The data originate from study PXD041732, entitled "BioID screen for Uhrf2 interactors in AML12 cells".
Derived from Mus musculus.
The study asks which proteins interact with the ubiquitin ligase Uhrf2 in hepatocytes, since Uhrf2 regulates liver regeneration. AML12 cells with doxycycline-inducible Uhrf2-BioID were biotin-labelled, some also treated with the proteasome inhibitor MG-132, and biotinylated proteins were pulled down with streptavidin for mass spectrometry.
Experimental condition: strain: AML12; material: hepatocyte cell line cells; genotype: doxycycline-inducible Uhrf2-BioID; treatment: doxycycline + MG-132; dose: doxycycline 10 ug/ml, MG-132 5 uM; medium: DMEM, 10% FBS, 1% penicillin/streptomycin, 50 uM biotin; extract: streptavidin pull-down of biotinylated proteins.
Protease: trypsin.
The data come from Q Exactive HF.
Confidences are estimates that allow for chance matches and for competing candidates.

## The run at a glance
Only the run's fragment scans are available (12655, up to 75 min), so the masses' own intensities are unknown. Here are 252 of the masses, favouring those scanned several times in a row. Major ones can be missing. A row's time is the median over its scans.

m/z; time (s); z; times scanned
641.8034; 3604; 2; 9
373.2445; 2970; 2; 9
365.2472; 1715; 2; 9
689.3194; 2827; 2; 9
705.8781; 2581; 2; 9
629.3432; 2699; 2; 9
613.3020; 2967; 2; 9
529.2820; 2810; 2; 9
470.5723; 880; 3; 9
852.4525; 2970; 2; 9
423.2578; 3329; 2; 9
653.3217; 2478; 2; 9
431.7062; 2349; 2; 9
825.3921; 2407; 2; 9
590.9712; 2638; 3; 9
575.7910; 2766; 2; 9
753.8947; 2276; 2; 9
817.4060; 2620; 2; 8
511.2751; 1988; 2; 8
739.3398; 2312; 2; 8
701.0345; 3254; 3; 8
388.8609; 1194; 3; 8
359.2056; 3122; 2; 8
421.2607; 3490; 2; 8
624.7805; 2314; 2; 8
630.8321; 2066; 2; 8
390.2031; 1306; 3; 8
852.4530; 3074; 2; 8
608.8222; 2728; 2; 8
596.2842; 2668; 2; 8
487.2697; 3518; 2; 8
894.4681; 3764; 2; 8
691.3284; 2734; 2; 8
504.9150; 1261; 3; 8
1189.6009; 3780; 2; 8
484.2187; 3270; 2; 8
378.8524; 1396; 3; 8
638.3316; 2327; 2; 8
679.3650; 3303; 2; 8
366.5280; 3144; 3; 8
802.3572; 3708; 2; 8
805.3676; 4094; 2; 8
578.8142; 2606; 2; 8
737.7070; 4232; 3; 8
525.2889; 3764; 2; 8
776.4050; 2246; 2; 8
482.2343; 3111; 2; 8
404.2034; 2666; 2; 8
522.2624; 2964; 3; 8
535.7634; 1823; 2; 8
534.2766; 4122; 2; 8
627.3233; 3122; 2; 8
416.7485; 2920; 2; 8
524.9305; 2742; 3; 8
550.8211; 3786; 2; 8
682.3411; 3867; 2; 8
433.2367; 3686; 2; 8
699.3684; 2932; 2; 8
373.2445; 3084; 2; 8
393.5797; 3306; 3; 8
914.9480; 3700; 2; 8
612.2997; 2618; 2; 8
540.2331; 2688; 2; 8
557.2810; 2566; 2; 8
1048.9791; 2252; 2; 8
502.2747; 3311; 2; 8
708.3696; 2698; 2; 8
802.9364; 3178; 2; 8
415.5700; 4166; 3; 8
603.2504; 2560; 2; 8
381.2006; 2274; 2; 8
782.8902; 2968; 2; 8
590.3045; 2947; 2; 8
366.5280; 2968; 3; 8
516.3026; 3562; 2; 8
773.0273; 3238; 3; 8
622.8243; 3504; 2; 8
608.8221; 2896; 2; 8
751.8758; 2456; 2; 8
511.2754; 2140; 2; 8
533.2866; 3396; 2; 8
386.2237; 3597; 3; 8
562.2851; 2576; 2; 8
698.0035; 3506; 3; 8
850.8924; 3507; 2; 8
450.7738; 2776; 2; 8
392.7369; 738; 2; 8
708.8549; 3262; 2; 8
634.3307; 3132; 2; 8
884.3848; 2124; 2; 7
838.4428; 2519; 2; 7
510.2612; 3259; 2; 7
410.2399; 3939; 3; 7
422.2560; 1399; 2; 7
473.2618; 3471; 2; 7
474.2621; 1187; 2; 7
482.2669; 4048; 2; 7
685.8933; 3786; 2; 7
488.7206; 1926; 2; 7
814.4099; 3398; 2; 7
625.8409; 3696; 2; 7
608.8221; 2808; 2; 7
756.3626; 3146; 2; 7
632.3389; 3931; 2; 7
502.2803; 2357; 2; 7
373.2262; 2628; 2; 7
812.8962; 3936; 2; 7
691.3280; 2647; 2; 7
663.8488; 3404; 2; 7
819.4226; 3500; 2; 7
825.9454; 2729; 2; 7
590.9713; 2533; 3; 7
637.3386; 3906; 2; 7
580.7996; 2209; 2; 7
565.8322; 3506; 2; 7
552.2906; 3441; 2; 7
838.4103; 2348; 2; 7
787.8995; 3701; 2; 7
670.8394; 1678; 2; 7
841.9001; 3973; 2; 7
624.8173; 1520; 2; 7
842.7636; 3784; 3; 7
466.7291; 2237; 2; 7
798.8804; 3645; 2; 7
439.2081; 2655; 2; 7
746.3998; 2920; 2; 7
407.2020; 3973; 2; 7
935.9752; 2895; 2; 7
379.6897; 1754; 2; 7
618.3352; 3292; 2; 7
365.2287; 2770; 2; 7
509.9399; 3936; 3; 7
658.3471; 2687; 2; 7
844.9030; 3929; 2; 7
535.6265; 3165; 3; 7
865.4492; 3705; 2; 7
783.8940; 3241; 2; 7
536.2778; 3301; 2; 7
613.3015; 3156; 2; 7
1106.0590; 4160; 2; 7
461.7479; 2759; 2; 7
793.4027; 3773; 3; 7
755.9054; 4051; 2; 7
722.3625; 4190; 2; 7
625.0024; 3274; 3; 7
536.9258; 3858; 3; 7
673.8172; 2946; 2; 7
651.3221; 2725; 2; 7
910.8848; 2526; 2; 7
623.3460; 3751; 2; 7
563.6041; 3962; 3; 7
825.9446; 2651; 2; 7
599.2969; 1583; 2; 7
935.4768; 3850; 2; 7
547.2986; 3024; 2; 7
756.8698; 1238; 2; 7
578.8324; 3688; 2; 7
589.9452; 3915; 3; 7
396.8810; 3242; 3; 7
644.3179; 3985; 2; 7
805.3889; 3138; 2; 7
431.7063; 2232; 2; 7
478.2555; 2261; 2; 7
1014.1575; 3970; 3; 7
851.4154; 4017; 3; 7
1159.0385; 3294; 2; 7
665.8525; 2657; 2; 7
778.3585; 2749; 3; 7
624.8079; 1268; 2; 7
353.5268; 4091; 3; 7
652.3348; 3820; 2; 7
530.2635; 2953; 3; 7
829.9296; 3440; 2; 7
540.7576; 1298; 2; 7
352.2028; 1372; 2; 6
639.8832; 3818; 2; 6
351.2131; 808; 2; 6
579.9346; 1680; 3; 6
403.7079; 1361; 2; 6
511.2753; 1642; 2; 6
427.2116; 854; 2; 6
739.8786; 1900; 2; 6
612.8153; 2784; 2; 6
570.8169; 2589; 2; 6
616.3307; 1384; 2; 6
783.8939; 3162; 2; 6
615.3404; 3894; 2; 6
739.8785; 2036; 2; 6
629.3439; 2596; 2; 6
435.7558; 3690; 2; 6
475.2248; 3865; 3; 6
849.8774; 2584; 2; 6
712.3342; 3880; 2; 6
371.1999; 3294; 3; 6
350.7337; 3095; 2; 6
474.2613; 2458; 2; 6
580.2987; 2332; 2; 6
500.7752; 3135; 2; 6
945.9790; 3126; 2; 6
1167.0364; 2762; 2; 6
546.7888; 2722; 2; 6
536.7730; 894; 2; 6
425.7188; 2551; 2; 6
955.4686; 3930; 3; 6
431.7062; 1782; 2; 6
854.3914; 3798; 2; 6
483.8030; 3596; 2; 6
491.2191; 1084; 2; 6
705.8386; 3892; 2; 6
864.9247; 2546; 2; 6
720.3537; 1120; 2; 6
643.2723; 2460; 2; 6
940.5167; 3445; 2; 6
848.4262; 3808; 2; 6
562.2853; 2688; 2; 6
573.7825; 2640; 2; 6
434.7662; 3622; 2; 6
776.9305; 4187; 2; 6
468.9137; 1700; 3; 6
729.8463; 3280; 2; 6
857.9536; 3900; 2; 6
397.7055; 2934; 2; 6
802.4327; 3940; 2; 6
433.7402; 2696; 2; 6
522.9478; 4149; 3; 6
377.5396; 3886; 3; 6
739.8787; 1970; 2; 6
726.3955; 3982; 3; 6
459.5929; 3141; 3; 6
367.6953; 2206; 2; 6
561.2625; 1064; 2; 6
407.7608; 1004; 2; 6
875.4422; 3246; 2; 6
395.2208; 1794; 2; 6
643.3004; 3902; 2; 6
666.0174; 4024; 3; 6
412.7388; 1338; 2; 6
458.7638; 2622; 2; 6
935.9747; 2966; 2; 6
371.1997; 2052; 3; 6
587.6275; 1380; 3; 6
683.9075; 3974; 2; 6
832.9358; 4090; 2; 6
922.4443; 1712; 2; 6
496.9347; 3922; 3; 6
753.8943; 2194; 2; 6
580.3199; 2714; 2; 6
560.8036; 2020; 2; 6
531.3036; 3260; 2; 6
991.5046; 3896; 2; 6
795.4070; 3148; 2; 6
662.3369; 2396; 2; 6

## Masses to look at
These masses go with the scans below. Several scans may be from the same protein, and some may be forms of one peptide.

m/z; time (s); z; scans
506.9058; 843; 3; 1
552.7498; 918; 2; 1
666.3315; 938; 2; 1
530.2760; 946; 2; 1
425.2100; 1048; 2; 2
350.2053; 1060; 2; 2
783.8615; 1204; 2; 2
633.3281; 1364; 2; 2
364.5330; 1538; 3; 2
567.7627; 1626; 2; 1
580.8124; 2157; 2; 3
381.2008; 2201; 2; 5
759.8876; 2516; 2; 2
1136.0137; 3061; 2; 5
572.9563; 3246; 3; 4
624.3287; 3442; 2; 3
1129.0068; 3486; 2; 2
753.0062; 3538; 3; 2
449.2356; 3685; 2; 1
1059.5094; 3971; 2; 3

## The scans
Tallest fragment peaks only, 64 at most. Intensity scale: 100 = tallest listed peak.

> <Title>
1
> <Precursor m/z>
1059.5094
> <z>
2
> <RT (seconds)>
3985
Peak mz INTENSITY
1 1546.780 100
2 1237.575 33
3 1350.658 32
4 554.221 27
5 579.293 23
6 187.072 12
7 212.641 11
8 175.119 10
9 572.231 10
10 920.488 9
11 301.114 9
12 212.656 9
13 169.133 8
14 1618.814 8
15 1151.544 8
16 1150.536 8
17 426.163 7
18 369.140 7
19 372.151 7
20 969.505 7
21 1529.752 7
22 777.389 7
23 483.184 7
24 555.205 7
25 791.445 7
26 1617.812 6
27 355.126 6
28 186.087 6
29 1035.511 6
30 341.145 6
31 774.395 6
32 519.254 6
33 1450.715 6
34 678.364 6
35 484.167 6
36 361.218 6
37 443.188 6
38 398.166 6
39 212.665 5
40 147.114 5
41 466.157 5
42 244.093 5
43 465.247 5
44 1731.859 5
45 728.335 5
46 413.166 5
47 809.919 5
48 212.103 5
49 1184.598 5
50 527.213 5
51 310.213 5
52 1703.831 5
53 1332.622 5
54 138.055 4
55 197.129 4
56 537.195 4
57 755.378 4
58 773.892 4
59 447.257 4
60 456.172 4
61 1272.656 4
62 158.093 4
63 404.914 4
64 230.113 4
First choice: EAGENAPVLSDDELVSMSVR (prob. 0.99)
Protein: Transcription factor MafK (Mafk, Q61827)
Annotation:
y14	1546.780
y11	1237.575
y12	1350.658
b6-H2O	554.221
y5	579.293
int. GE	187.072
y1	175.119
b6	572.231
y8	920.488
int. GEN	301.114
int. PV-CO	169.133
y15+i	1618.814
y10+i	1151.544
y10	1150.536
b4-H2O	369.140
int. AGEN	372.151
y14-NH3	1529.752
b5-H2O	483.184
b6-NH3	555.205
y7	791.445
y15	1617.812
int. NA	186.087
y9	1035.511
y14^2+i	774.395
y6	678.364
b5-NH3	484.167
y3	361.218
int. EN	244.093
y16	1731.859
int. PVL	310.213
int. PV	197.129
y14^2	773.892
y1-NH3	158.093
a3	230.113

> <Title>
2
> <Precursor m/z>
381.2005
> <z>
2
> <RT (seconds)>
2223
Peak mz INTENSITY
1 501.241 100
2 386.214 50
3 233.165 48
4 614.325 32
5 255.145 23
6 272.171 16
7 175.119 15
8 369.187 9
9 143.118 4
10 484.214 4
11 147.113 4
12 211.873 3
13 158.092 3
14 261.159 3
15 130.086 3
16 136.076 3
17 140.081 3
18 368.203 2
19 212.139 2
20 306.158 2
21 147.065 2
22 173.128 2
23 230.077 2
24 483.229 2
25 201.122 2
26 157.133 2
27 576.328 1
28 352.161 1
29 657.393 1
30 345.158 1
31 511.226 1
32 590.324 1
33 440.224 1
First choice: unassigned

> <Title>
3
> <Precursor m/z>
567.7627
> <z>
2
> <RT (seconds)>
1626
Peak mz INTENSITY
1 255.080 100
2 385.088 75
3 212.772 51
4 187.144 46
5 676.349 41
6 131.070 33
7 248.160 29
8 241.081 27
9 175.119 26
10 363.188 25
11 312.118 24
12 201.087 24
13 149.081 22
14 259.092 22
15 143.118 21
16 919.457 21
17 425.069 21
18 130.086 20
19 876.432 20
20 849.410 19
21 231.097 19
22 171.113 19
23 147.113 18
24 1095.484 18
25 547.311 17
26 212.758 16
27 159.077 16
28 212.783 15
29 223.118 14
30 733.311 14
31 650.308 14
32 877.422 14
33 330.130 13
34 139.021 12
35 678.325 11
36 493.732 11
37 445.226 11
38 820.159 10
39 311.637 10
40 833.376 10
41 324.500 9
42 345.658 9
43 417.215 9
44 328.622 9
First choice: EEAEEALDTK (prob. 0.99)
Protein: Retinoic acid-induced protein 1 (Rai1, Q61818)
Annotation:
y6	676.349
y2	248.160
b2-H2O	241.081
y3	363.188
b3-H2O	312.118
b2	259.092
y1-NH3	130.086
y8	876.432
a2	231.097
y1	147.113
y5	547.311
b3	330.130

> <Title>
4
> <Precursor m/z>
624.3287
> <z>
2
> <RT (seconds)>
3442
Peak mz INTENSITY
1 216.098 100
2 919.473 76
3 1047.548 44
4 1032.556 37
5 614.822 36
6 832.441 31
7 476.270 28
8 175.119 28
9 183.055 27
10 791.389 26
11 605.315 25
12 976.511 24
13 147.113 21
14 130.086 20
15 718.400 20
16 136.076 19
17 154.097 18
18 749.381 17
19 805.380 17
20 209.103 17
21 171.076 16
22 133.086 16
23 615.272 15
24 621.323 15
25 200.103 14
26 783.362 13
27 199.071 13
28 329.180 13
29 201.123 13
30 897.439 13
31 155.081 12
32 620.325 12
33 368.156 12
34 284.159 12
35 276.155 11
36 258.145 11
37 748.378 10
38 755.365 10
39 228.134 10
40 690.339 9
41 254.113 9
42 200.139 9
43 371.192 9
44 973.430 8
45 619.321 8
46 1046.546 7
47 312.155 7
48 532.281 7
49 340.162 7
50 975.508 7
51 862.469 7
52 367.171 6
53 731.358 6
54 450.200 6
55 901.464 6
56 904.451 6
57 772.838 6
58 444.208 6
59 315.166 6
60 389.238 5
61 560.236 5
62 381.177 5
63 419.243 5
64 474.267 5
First choice: TNLSNLESLEK (prob. 0.99)
Protein: Nucleolar protein 8 (Nol8, Q3UHX0)
Annotation:
b2	216.098
y8	919.473
y9	1032.556
y7	832.441
y4	476.270
y5	605.315
y1	147.113
y1-NH3	130.086
y6	718.400
b2-NH3	199.071
b3	329.180
int. LS	201.123
y2	276.155
y2-H2O	258.145
int. NL	228.134
int. NL-CO	200.139
b3-NH3	312.155
y8-H2O	901.464
int. SNLE	444.208
int. NLS	315.166
y3	389.238

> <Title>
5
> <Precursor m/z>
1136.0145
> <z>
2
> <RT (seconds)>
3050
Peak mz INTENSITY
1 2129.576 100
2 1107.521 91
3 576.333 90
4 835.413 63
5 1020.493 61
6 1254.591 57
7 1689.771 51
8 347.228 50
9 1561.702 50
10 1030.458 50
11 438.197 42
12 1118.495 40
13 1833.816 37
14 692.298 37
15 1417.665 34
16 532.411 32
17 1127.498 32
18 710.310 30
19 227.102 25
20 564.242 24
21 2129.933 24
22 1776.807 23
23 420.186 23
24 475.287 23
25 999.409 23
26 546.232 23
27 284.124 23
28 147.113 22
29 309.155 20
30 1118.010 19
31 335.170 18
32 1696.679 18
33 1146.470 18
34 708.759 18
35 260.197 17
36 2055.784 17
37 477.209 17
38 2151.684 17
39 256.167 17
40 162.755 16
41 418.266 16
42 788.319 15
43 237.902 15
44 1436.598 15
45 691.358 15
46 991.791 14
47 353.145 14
First choice: GPGPEGSGAGSYFSGQGSDTGASLK (prob. 0.99)
Protein: Transcription factor JunB (Junb, P09450)
Annotation:
y12	1107.521
y6	576.333
y9	835.413
y11	1020.493
y13	1254.591
y18	1689.771
y3	347.228
y16	1561.702
y22^2	1030.458
b5	438.197
y20	1833.816
b9-H2O	692.298
y14	1417.665
precursor-NH3^2	1127.498
b9	710.310
int. PE	227.102
b7-H2O	564.242
y19	1776.807
b5-H2O	420.186
y5	475.287
b12-H2O	999.409
int. GPE	284.124
y1	147.113
b4	309.155
b13-H2O	1146.470
y2	260.197
b6-H2O	477.209
y4	418.266
b16	1436.598
y7	691.358

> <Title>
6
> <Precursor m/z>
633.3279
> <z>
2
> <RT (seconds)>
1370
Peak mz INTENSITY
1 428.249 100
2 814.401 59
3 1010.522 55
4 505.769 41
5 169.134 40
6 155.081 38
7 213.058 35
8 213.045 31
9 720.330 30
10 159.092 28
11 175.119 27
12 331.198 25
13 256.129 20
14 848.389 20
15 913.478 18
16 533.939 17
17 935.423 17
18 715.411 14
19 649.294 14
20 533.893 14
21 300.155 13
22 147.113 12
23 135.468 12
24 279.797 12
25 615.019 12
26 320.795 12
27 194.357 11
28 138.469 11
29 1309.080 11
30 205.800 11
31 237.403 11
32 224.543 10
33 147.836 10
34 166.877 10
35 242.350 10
First choice: GPTPVGGNSAPPSK (prob. 0.99)
Protein: Proline-rich protein 12 (Prr12, E9PYL2)
Annotation:
y4	428.249
y9	814.401
y11	1010.522
y11^2	505.769
b2	155.081
y3	331.198
b3	256.129
y10	913.478
y1	147.113

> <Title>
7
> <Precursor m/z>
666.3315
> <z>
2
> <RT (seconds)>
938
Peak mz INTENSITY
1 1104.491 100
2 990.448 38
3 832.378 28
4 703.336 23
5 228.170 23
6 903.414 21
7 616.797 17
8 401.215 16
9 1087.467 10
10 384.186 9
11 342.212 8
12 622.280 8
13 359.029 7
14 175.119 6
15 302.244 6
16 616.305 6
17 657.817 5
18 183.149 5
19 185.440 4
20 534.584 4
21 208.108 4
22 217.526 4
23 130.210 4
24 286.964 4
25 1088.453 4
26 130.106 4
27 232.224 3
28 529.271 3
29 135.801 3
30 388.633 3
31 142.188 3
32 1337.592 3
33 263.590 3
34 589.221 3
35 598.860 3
First choice: VKNSAESSQPER (prob. 0.99)
Protein: Nucleolar protein 8 (Nol8, Q3UHX0)
Annotation:
y10	1104.491
y9	990.448
y7	832.378
y6	703.336
b2	228.170
y8	903.414
y11^2	616.797
y3	401.215
y10-NH3	1087.467
y3-NH3	384.186
b3	342.212
y1	175.119
y5	616.305
precursor-NH3^2	657.817
y4	529.271

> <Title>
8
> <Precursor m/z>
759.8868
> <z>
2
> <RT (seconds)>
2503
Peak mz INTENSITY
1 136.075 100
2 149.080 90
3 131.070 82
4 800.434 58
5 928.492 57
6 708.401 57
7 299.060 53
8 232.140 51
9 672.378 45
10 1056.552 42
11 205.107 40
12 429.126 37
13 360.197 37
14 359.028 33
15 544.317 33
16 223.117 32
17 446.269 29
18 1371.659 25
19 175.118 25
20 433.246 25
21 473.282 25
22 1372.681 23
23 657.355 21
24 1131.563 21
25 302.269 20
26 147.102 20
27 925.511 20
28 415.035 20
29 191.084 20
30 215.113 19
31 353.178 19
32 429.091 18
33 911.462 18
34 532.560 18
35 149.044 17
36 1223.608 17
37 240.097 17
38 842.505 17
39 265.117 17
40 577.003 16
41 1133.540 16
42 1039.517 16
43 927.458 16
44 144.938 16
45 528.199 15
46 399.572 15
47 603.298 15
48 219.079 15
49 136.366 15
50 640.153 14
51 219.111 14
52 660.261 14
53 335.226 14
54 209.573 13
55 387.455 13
First choice: LGYEQQQQALQGR (prob. 0.99)
Protein: Retinoic acid-induced protein 1 (Rai1, Q61818)
Annotation:
imm. Y	136.075
y7	800.434
y8	928.492
y2	232.140
y6	672.378
y9	1056.552
y3	360.197
y5	544.317
y1	175.118
y4	473.282
y2-NH3	215.113
y8-NH3	911.462
y9-NH3	1039.517

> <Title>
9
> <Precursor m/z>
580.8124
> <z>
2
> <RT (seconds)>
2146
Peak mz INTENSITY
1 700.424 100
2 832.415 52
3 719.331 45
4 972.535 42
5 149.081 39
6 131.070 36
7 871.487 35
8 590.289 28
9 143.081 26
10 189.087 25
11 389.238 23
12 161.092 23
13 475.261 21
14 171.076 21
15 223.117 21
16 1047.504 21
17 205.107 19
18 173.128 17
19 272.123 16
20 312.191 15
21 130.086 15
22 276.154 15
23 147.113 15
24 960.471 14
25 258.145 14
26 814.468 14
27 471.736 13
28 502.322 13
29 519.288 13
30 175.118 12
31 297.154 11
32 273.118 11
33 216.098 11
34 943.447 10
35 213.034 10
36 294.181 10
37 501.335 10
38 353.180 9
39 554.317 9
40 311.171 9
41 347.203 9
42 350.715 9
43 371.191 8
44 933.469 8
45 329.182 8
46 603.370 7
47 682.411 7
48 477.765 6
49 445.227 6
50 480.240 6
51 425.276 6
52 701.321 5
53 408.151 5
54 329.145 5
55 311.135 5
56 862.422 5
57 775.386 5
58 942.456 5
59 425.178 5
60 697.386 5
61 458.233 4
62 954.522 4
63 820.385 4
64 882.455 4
First choice: STTGNPTLLEK (prob. 0.99)
Protein: Nucleolar protein 8 (Nol8, Q3UHX0)
Annotation:
y6	700.424
y9	972.535
y8	871.487
b2	189.087
y3	389.238
a2	161.092
b2-H2O	171.076
b3-H2O	272.123
int. PTL	312.191
y1-NH3	130.086
y2	276.154
y1	147.113
y2-H2O	258.145
y7	814.468
y4	502.322
int. TGN	273.118
int. PTL-H2O	294.181
int. PTLLE	554.317
y6^2	350.715
y5	603.370
y6-H2O	682.411
y9-H2O^2	477.765
int. PTLL	425.276
b4-H2O	329.145
y9-H2O	954.522
Probably co-isolated: LSQLEDQATR/2 at m/z 580.80, with y1 175.118, b3 329.182, y3 347.203, y4 475.261, y5 590.289, y6 719.331, y7 832.415, y8 960.471, y9 1047.504

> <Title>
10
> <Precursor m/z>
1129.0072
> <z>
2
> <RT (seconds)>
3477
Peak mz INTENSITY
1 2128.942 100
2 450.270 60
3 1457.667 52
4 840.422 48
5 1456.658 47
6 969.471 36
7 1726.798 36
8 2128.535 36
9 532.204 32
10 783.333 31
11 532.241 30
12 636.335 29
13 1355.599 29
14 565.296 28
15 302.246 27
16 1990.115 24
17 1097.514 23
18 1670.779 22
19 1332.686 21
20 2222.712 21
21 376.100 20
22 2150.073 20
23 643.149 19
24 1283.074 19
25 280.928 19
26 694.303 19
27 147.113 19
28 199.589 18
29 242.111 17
First choice: GGGSGGGTGGGVTEEQEGFADGFVK (prob. 0.90)
Protein: Transcription factor JunB (Junb, P09450)
Annotation:
y4	450.270
y13+i	1457.667
y8	840.422
y13	1456.658
y9	969.471
y17	1726.798
b12-H2O	783.333
y6	636.335
y12	1355.599
y5	565.296
y10	1097.514
y1	147.113

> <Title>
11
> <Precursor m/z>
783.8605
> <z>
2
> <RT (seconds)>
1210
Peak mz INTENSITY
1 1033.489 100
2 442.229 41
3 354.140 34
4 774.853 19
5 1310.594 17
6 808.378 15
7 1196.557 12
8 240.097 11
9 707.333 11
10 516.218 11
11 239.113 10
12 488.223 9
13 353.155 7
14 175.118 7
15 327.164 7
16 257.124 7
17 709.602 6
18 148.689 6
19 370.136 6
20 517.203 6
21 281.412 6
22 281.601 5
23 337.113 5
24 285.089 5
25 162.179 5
First choice: QQNYPQTSQETSR (prob. 0.99)
Protein: Retinoic acid-induced protein 1 (Rai1, Q61818)
Annotation:
y9	1033.489
b3-NH3	354.140
precursor-H2O^2	774.853
y11	1310.594
y7	808.378
y10	1196.557
b2-NH3	240.097
y6	707.333
b4-H2O	516.218
b2-H2O	239.113
b3-H2O	353.155
y1	175.118
int. PQT	327.164
b2	257.124
b4-NH3	517.203

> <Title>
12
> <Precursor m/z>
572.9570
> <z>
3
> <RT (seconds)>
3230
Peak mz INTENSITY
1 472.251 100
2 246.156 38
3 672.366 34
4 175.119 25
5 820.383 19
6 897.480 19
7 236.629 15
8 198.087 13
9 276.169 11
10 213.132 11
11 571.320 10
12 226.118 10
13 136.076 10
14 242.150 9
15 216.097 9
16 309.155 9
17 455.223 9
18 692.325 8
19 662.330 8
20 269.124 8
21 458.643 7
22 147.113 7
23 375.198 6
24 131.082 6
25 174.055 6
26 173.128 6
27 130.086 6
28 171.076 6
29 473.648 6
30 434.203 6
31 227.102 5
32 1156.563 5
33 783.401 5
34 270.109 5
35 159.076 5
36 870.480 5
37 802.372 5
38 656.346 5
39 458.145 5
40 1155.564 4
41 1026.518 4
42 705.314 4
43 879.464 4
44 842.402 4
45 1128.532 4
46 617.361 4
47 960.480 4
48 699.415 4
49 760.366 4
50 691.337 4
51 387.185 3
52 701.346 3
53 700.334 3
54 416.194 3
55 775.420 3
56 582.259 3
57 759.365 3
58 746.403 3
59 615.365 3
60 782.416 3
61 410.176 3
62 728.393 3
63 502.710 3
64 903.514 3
First choice: GASAFKEEPQTVPEAR (prob. 0.99)
Protein: Transcription factor JunB (Junb, P09450)
Annotation:
y4	472.251
y2	246.156
y6	672.366
y1	175.119
b8	820.383
y8	897.480
y4^2	236.629
b3-H2O	198.087
int. FK	276.169
y5	571.320
int. PQ	226.118
b3	216.097
y4-NH3	455.223
b4-H2O	269.124
y3	375.198
int. AS-CO	131.082
b5	434.203
int. EP	227.102
y10+i	1156.563
y7-NH3	783.401
int. AS	159.076
b8-H2O	802.372
y10	1155.564
y9	1026.518
y8-H2O	879.464
b11-H2O	1128.532
b7	691.337
int. KEE	387.185
b5-H2O	416.194
y7-H2O	782.416

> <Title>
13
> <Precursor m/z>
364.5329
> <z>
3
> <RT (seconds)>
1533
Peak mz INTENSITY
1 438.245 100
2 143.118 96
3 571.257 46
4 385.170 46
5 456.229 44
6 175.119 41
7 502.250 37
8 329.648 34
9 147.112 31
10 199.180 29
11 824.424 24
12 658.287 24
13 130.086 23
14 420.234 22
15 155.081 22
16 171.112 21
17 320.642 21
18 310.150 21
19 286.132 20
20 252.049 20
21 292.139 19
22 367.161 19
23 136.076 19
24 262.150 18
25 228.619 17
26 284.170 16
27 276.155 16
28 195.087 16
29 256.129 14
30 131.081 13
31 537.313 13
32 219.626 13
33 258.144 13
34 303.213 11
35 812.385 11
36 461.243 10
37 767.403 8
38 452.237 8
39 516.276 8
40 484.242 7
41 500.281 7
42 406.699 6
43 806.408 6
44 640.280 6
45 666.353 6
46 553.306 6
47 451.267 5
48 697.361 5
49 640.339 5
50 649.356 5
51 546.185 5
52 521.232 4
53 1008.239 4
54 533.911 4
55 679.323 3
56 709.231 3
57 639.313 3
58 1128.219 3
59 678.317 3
First choice: AVPGTEVPGHK (prob. 0.99)
Protein: Nucleolar protein 8 (Nol8, Q3UHX0)
Annotation:
y4	438.245
a2	143.118
int. PGTE	385.170
y1	147.112
y8	824.424
y1-NH3	130.086
y4-H2O	420.234
b2	171.112
int. PGH	292.139
y2	284.170
int. PGT	256.129
y5	537.313
y4^2	219.626
y9^2	461.243
y7	767.403
y9-H2O^2	452.237
int. PGTEV	484.242
y8-H2O	806.408
y6	666.353

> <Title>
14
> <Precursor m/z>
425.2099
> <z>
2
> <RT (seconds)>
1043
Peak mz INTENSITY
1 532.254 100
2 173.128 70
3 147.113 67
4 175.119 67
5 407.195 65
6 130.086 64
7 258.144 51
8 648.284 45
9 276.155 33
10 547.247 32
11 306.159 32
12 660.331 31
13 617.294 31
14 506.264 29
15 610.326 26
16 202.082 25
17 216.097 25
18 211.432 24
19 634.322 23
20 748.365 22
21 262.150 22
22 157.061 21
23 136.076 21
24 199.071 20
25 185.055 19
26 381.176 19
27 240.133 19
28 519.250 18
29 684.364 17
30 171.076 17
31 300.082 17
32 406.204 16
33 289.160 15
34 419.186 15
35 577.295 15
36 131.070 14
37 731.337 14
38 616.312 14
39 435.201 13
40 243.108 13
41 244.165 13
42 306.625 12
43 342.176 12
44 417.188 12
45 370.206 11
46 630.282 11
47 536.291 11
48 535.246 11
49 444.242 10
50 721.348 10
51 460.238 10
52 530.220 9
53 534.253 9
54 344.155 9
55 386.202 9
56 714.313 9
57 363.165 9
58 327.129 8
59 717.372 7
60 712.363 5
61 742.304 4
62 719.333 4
First choice: TNQVMEK (prob. 0.99)
Protein: Nucleolar protein 8 (Nol8, Q3UHX0)
Annotation:
y1	147.113
y3	407.195
y1-NH3	130.086
y2-H2O	258.144
y2	276.155
y5-NH3	617.294
y4	506.264
b2	216.097
y5	634.322
y6	748.365
b2-NH3	199.071
y6-NH3	731.337
y5-H2O	616.312
int. NQV	342.176
b3	344.155
b3-NH3	327.129

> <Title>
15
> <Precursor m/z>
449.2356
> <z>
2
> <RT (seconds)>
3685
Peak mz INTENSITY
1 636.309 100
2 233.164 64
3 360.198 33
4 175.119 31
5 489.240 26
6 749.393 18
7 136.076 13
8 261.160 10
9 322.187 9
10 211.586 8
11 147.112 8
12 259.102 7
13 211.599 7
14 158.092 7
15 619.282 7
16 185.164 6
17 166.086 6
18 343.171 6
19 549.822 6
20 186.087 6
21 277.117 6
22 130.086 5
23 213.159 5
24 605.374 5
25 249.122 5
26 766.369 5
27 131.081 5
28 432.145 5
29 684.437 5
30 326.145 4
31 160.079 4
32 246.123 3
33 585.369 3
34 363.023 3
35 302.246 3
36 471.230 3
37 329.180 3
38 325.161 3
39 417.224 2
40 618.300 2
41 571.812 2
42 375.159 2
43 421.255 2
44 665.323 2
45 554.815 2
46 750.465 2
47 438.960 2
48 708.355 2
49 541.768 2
First choice: not identified

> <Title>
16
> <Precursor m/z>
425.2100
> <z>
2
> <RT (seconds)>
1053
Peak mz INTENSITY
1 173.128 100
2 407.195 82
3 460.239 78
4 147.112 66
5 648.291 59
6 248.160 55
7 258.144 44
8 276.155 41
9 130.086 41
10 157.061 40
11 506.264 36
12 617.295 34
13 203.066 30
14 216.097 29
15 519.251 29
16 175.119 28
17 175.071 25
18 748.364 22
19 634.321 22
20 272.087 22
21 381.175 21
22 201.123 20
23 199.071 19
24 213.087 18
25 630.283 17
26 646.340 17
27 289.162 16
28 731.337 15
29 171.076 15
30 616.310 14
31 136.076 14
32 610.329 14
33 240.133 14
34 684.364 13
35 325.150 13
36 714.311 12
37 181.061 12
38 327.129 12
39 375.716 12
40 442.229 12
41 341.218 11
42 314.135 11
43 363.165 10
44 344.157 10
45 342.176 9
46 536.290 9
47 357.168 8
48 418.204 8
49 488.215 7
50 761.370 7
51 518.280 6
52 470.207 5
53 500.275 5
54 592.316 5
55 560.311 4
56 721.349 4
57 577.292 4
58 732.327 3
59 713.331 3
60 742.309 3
Same precursor as scan 14 and at about the same time. Shared peaks include that scan's b2, b3, y1, y2, y3, y4, y5 and y6.
First choice: TNQVMEK (prob. 0.99)
Protein: Nucleolar protein 8 (Nol8, Q3UHX0)
Annotation:
y3	407.195
y1	147.112
y2-H2O	258.144
y2	276.155
y1-NH3	130.086
y4	506.264
y5-NH3	617.295
b2	216.097
y6	748.364
y5	634.321
b2-NH3	199.071
y6-NH3	731.337
y5-H2O	616.310
b3-NH3	327.129
b3	344.157
int. NQV	342.176
int. QVME	488.215

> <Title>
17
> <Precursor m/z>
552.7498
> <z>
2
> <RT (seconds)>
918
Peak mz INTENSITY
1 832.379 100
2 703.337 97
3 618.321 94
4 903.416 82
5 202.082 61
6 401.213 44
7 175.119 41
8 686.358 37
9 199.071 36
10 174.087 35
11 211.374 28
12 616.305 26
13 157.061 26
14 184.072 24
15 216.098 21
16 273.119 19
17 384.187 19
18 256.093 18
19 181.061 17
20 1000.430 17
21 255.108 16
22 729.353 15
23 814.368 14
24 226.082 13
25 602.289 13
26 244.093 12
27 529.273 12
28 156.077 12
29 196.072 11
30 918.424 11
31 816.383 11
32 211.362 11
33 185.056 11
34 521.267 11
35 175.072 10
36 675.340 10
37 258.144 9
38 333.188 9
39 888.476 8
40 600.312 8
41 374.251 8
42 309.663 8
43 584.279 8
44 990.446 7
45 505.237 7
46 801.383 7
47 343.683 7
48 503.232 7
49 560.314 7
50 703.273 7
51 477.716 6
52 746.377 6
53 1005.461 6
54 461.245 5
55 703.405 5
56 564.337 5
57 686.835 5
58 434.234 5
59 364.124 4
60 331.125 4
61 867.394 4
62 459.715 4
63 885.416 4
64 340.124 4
Against scan 7, this peptide measures about 227.16 Da lighter. Recurring here: scan 7's y1, y3, y4, y5, y6, y7, y8 and y9.
First choice: NSAESSQPER (prob. 0.99)
Protein: Nucleolar protein 8 (Nol8, Q3UHX0)
Annotation:
y7	832.379
y6	703.337
y8	903.416
b2	202.082
y3	401.213
y1	175.119
a2	174.087
y5	616.305
int. SS-H2O	157.061
b2-H2O	184.072
int. SQ	216.098
b3	273.119
y3-NH3	384.187
b3-NH3	256.093
b3-H2O	255.108
y7-H2O	814.368
y4	529.273
b2-NH3	185.056
int. SS	175.072
y9	990.446

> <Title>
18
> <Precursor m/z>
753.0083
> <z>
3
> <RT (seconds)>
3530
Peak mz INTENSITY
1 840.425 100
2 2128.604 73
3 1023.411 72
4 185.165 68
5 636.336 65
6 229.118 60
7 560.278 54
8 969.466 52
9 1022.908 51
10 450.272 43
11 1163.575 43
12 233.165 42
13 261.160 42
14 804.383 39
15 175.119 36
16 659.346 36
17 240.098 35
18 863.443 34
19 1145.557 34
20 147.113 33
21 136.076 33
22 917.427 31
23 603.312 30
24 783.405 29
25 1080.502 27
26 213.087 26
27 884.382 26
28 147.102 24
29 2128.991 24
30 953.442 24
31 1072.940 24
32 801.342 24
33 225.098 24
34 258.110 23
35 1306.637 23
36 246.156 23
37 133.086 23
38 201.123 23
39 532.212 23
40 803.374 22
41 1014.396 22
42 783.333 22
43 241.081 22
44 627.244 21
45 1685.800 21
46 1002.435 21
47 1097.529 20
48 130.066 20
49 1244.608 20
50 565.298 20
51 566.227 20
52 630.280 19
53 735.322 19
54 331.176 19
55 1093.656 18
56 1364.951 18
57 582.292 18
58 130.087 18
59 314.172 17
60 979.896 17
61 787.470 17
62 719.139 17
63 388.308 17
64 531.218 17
Same neutral mass as scan 10, at another charge. Recurring here: that scan's y1, y4, y5, y6, y8, y9 and y10.
First choice: GGGSGGGTGGGVTEEQEGFADGFVK (prob. 0.90)
Protein: Transcription factor JunB (Junb, P09450)
Annotation:
y8	840.425
y6	636.336
y9	969.466
y4	450.272
y1	147.113
y7	783.405
y10-NH3	1080.502
b13-H2O	884.382
b12	801.342
b12-H2O	783.333
b10-H2O	627.244
y10	1097.529
y5	565.298
y1-NH3	130.087
b8	531.218

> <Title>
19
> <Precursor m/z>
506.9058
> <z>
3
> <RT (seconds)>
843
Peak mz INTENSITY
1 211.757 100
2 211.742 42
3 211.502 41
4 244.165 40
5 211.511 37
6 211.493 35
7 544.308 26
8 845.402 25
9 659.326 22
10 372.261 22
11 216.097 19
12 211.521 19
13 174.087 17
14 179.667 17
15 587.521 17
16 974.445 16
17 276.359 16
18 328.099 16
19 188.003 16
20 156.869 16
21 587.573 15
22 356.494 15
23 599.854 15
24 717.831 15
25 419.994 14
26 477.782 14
First choice: NSSQKEGEDGDKPK (prob. 0.90)
Protein: Nucleolar protein 14 (Nop14, Q8R3N1)
Annotation:
y2	244.165
y5	544.308
y8	845.402
y3	372.261
a2	174.087
y9	974.445

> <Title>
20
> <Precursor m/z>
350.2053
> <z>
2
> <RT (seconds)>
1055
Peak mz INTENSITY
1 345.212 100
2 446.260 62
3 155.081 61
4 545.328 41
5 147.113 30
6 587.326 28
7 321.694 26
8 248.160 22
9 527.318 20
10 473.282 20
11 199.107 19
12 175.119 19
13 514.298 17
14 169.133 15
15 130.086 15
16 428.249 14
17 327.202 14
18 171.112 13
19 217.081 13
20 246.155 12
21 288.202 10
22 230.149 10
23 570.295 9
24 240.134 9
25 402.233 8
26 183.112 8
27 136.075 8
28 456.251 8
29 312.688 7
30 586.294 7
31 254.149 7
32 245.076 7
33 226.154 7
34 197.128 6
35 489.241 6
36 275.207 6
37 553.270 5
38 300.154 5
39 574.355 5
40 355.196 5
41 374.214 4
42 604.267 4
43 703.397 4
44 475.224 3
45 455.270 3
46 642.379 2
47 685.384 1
First choice: GPVTPTK (prob. 0.99)
Protein: Transcription factor MafK (Mafk, Q61827)
Annotation:
y3	345.212
y4	446.260
b2	155.081
y5	545.328
y1	147.113
y6^2	321.694
y2	248.160
y5-H2O	527.318
int. TP	199.107
int. PV-CO	169.133
y1-NH3	130.086
y4-H2O	428.249
y3-H2O	327.202
int. TP-CO	171.112
y2-H2O	230.149
y6-H2O^2	312.688
b3	254.149
a3	226.154
int. PV	197.128
int. TPT	300.154
b4	355.196
y6	642.379

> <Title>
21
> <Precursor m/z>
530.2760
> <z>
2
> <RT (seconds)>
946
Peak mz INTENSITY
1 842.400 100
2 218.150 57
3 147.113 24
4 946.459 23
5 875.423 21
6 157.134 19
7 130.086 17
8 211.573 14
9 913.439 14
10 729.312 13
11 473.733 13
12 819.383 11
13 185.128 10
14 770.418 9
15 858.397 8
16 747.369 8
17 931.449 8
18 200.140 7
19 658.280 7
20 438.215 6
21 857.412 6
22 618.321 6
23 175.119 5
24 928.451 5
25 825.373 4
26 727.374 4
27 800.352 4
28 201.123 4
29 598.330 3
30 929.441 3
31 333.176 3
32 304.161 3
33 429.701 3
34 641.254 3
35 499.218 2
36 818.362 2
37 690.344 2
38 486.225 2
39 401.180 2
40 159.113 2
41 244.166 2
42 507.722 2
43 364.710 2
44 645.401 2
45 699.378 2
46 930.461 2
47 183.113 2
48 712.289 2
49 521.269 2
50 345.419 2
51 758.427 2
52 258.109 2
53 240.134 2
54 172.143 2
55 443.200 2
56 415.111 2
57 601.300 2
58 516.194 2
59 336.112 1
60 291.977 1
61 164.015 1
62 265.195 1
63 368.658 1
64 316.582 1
First choice: LAQEREDAK (prob. 0.99)
Protein: Nucleolar protein 8 (Nol8, Q3UHX0)
Annotation:
b7	842.400
y2	218.150
y1	147.113
y8	946.459
y7	875.423
a2	157.134
y1-NH3	130.086
b8	913.439
y8^2	473.733
b2	185.128
y7-NH3	858.397
y6	747.369
y2-H2O	200.140
y7^2	438.215
y7-H2O	857.412
y5	618.321
y8-H2O	928.451
b7-NH3	825.373
b6	727.374
y2-NH3	201.123
b5	598.330
y8-NH3	929.441
y3	333.176
y7-NH3^2	429.701
int. RED	401.180
a6	699.378
precursor-H2O^2	521.269
int. QE	258.109
y5-NH3	601.300

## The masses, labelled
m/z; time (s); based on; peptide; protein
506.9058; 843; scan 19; NSSQKEGEDGDKPK; Nop14
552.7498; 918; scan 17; NSAESSQPER; Nol8
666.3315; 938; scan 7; VKNSAESSQPER; Nol8
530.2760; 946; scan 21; LAQEREDAK; Nol8
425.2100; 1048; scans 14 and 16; TNQVMEK; Nol8
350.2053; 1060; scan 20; GPVTPTK; Mafk
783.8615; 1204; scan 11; QQNYPQTSQETSR; Rai1
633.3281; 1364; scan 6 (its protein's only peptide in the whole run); GPTPVGGNSAPPSK; Prr12 (rests on one peptide)
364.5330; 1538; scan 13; AVPGTEVPGHK; Nol8
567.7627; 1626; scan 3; EEAEEALDTK; Rai1
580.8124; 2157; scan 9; STTGNPTLLEK; Nol8
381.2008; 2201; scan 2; unknown; -
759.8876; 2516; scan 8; LGYEQQQQALQGR; Rai1
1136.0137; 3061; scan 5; GPGPEGSGAGSYFSGQGSDTGASLK; Junb
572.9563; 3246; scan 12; GASAFKEEPQTVPEAR; Junb
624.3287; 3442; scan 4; TNLSNLESLEK; Nol8
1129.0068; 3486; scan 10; GGGSGGGTGGGVTEEQEGFADGFVK; Junb
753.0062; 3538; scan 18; GGGSGGGTGGGVTEEQEGFADGFVK; Junb
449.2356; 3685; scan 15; unknown; -
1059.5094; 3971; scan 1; EAGENAPVLSDDELVSMSVR; Mafk

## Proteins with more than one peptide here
- Scans 1 and 20: 2 peptides of Transcription factor MafK (Mafk, Q61827). These scans cover residues 16-35 and 124-130 of its 156 residues.
- Scans 3, 8 and 11: 3 peptides of Retinoic acid-induced protein 1 (Rai1, Q61818). These scans cover residues 14-26, 267-279 and 885-894 of its 1889 residues.
- Scans 4, 7, 9, 13, 14, 16, 17 and 21: 7 peptides of Nucleolar protein 8 (Nol8, Q3UHX0). These scans cover residues 95-103, 109-119, 129-139, 241-247, 380-391 and 693-703 of its 1147 residues.
- Scans 5, 10, 12 and 18: 3 peptides of Transcription factor JunB (Junb, P09450). These scans cover residues 57-81, 114-138 and 232-247 of its 344 residues.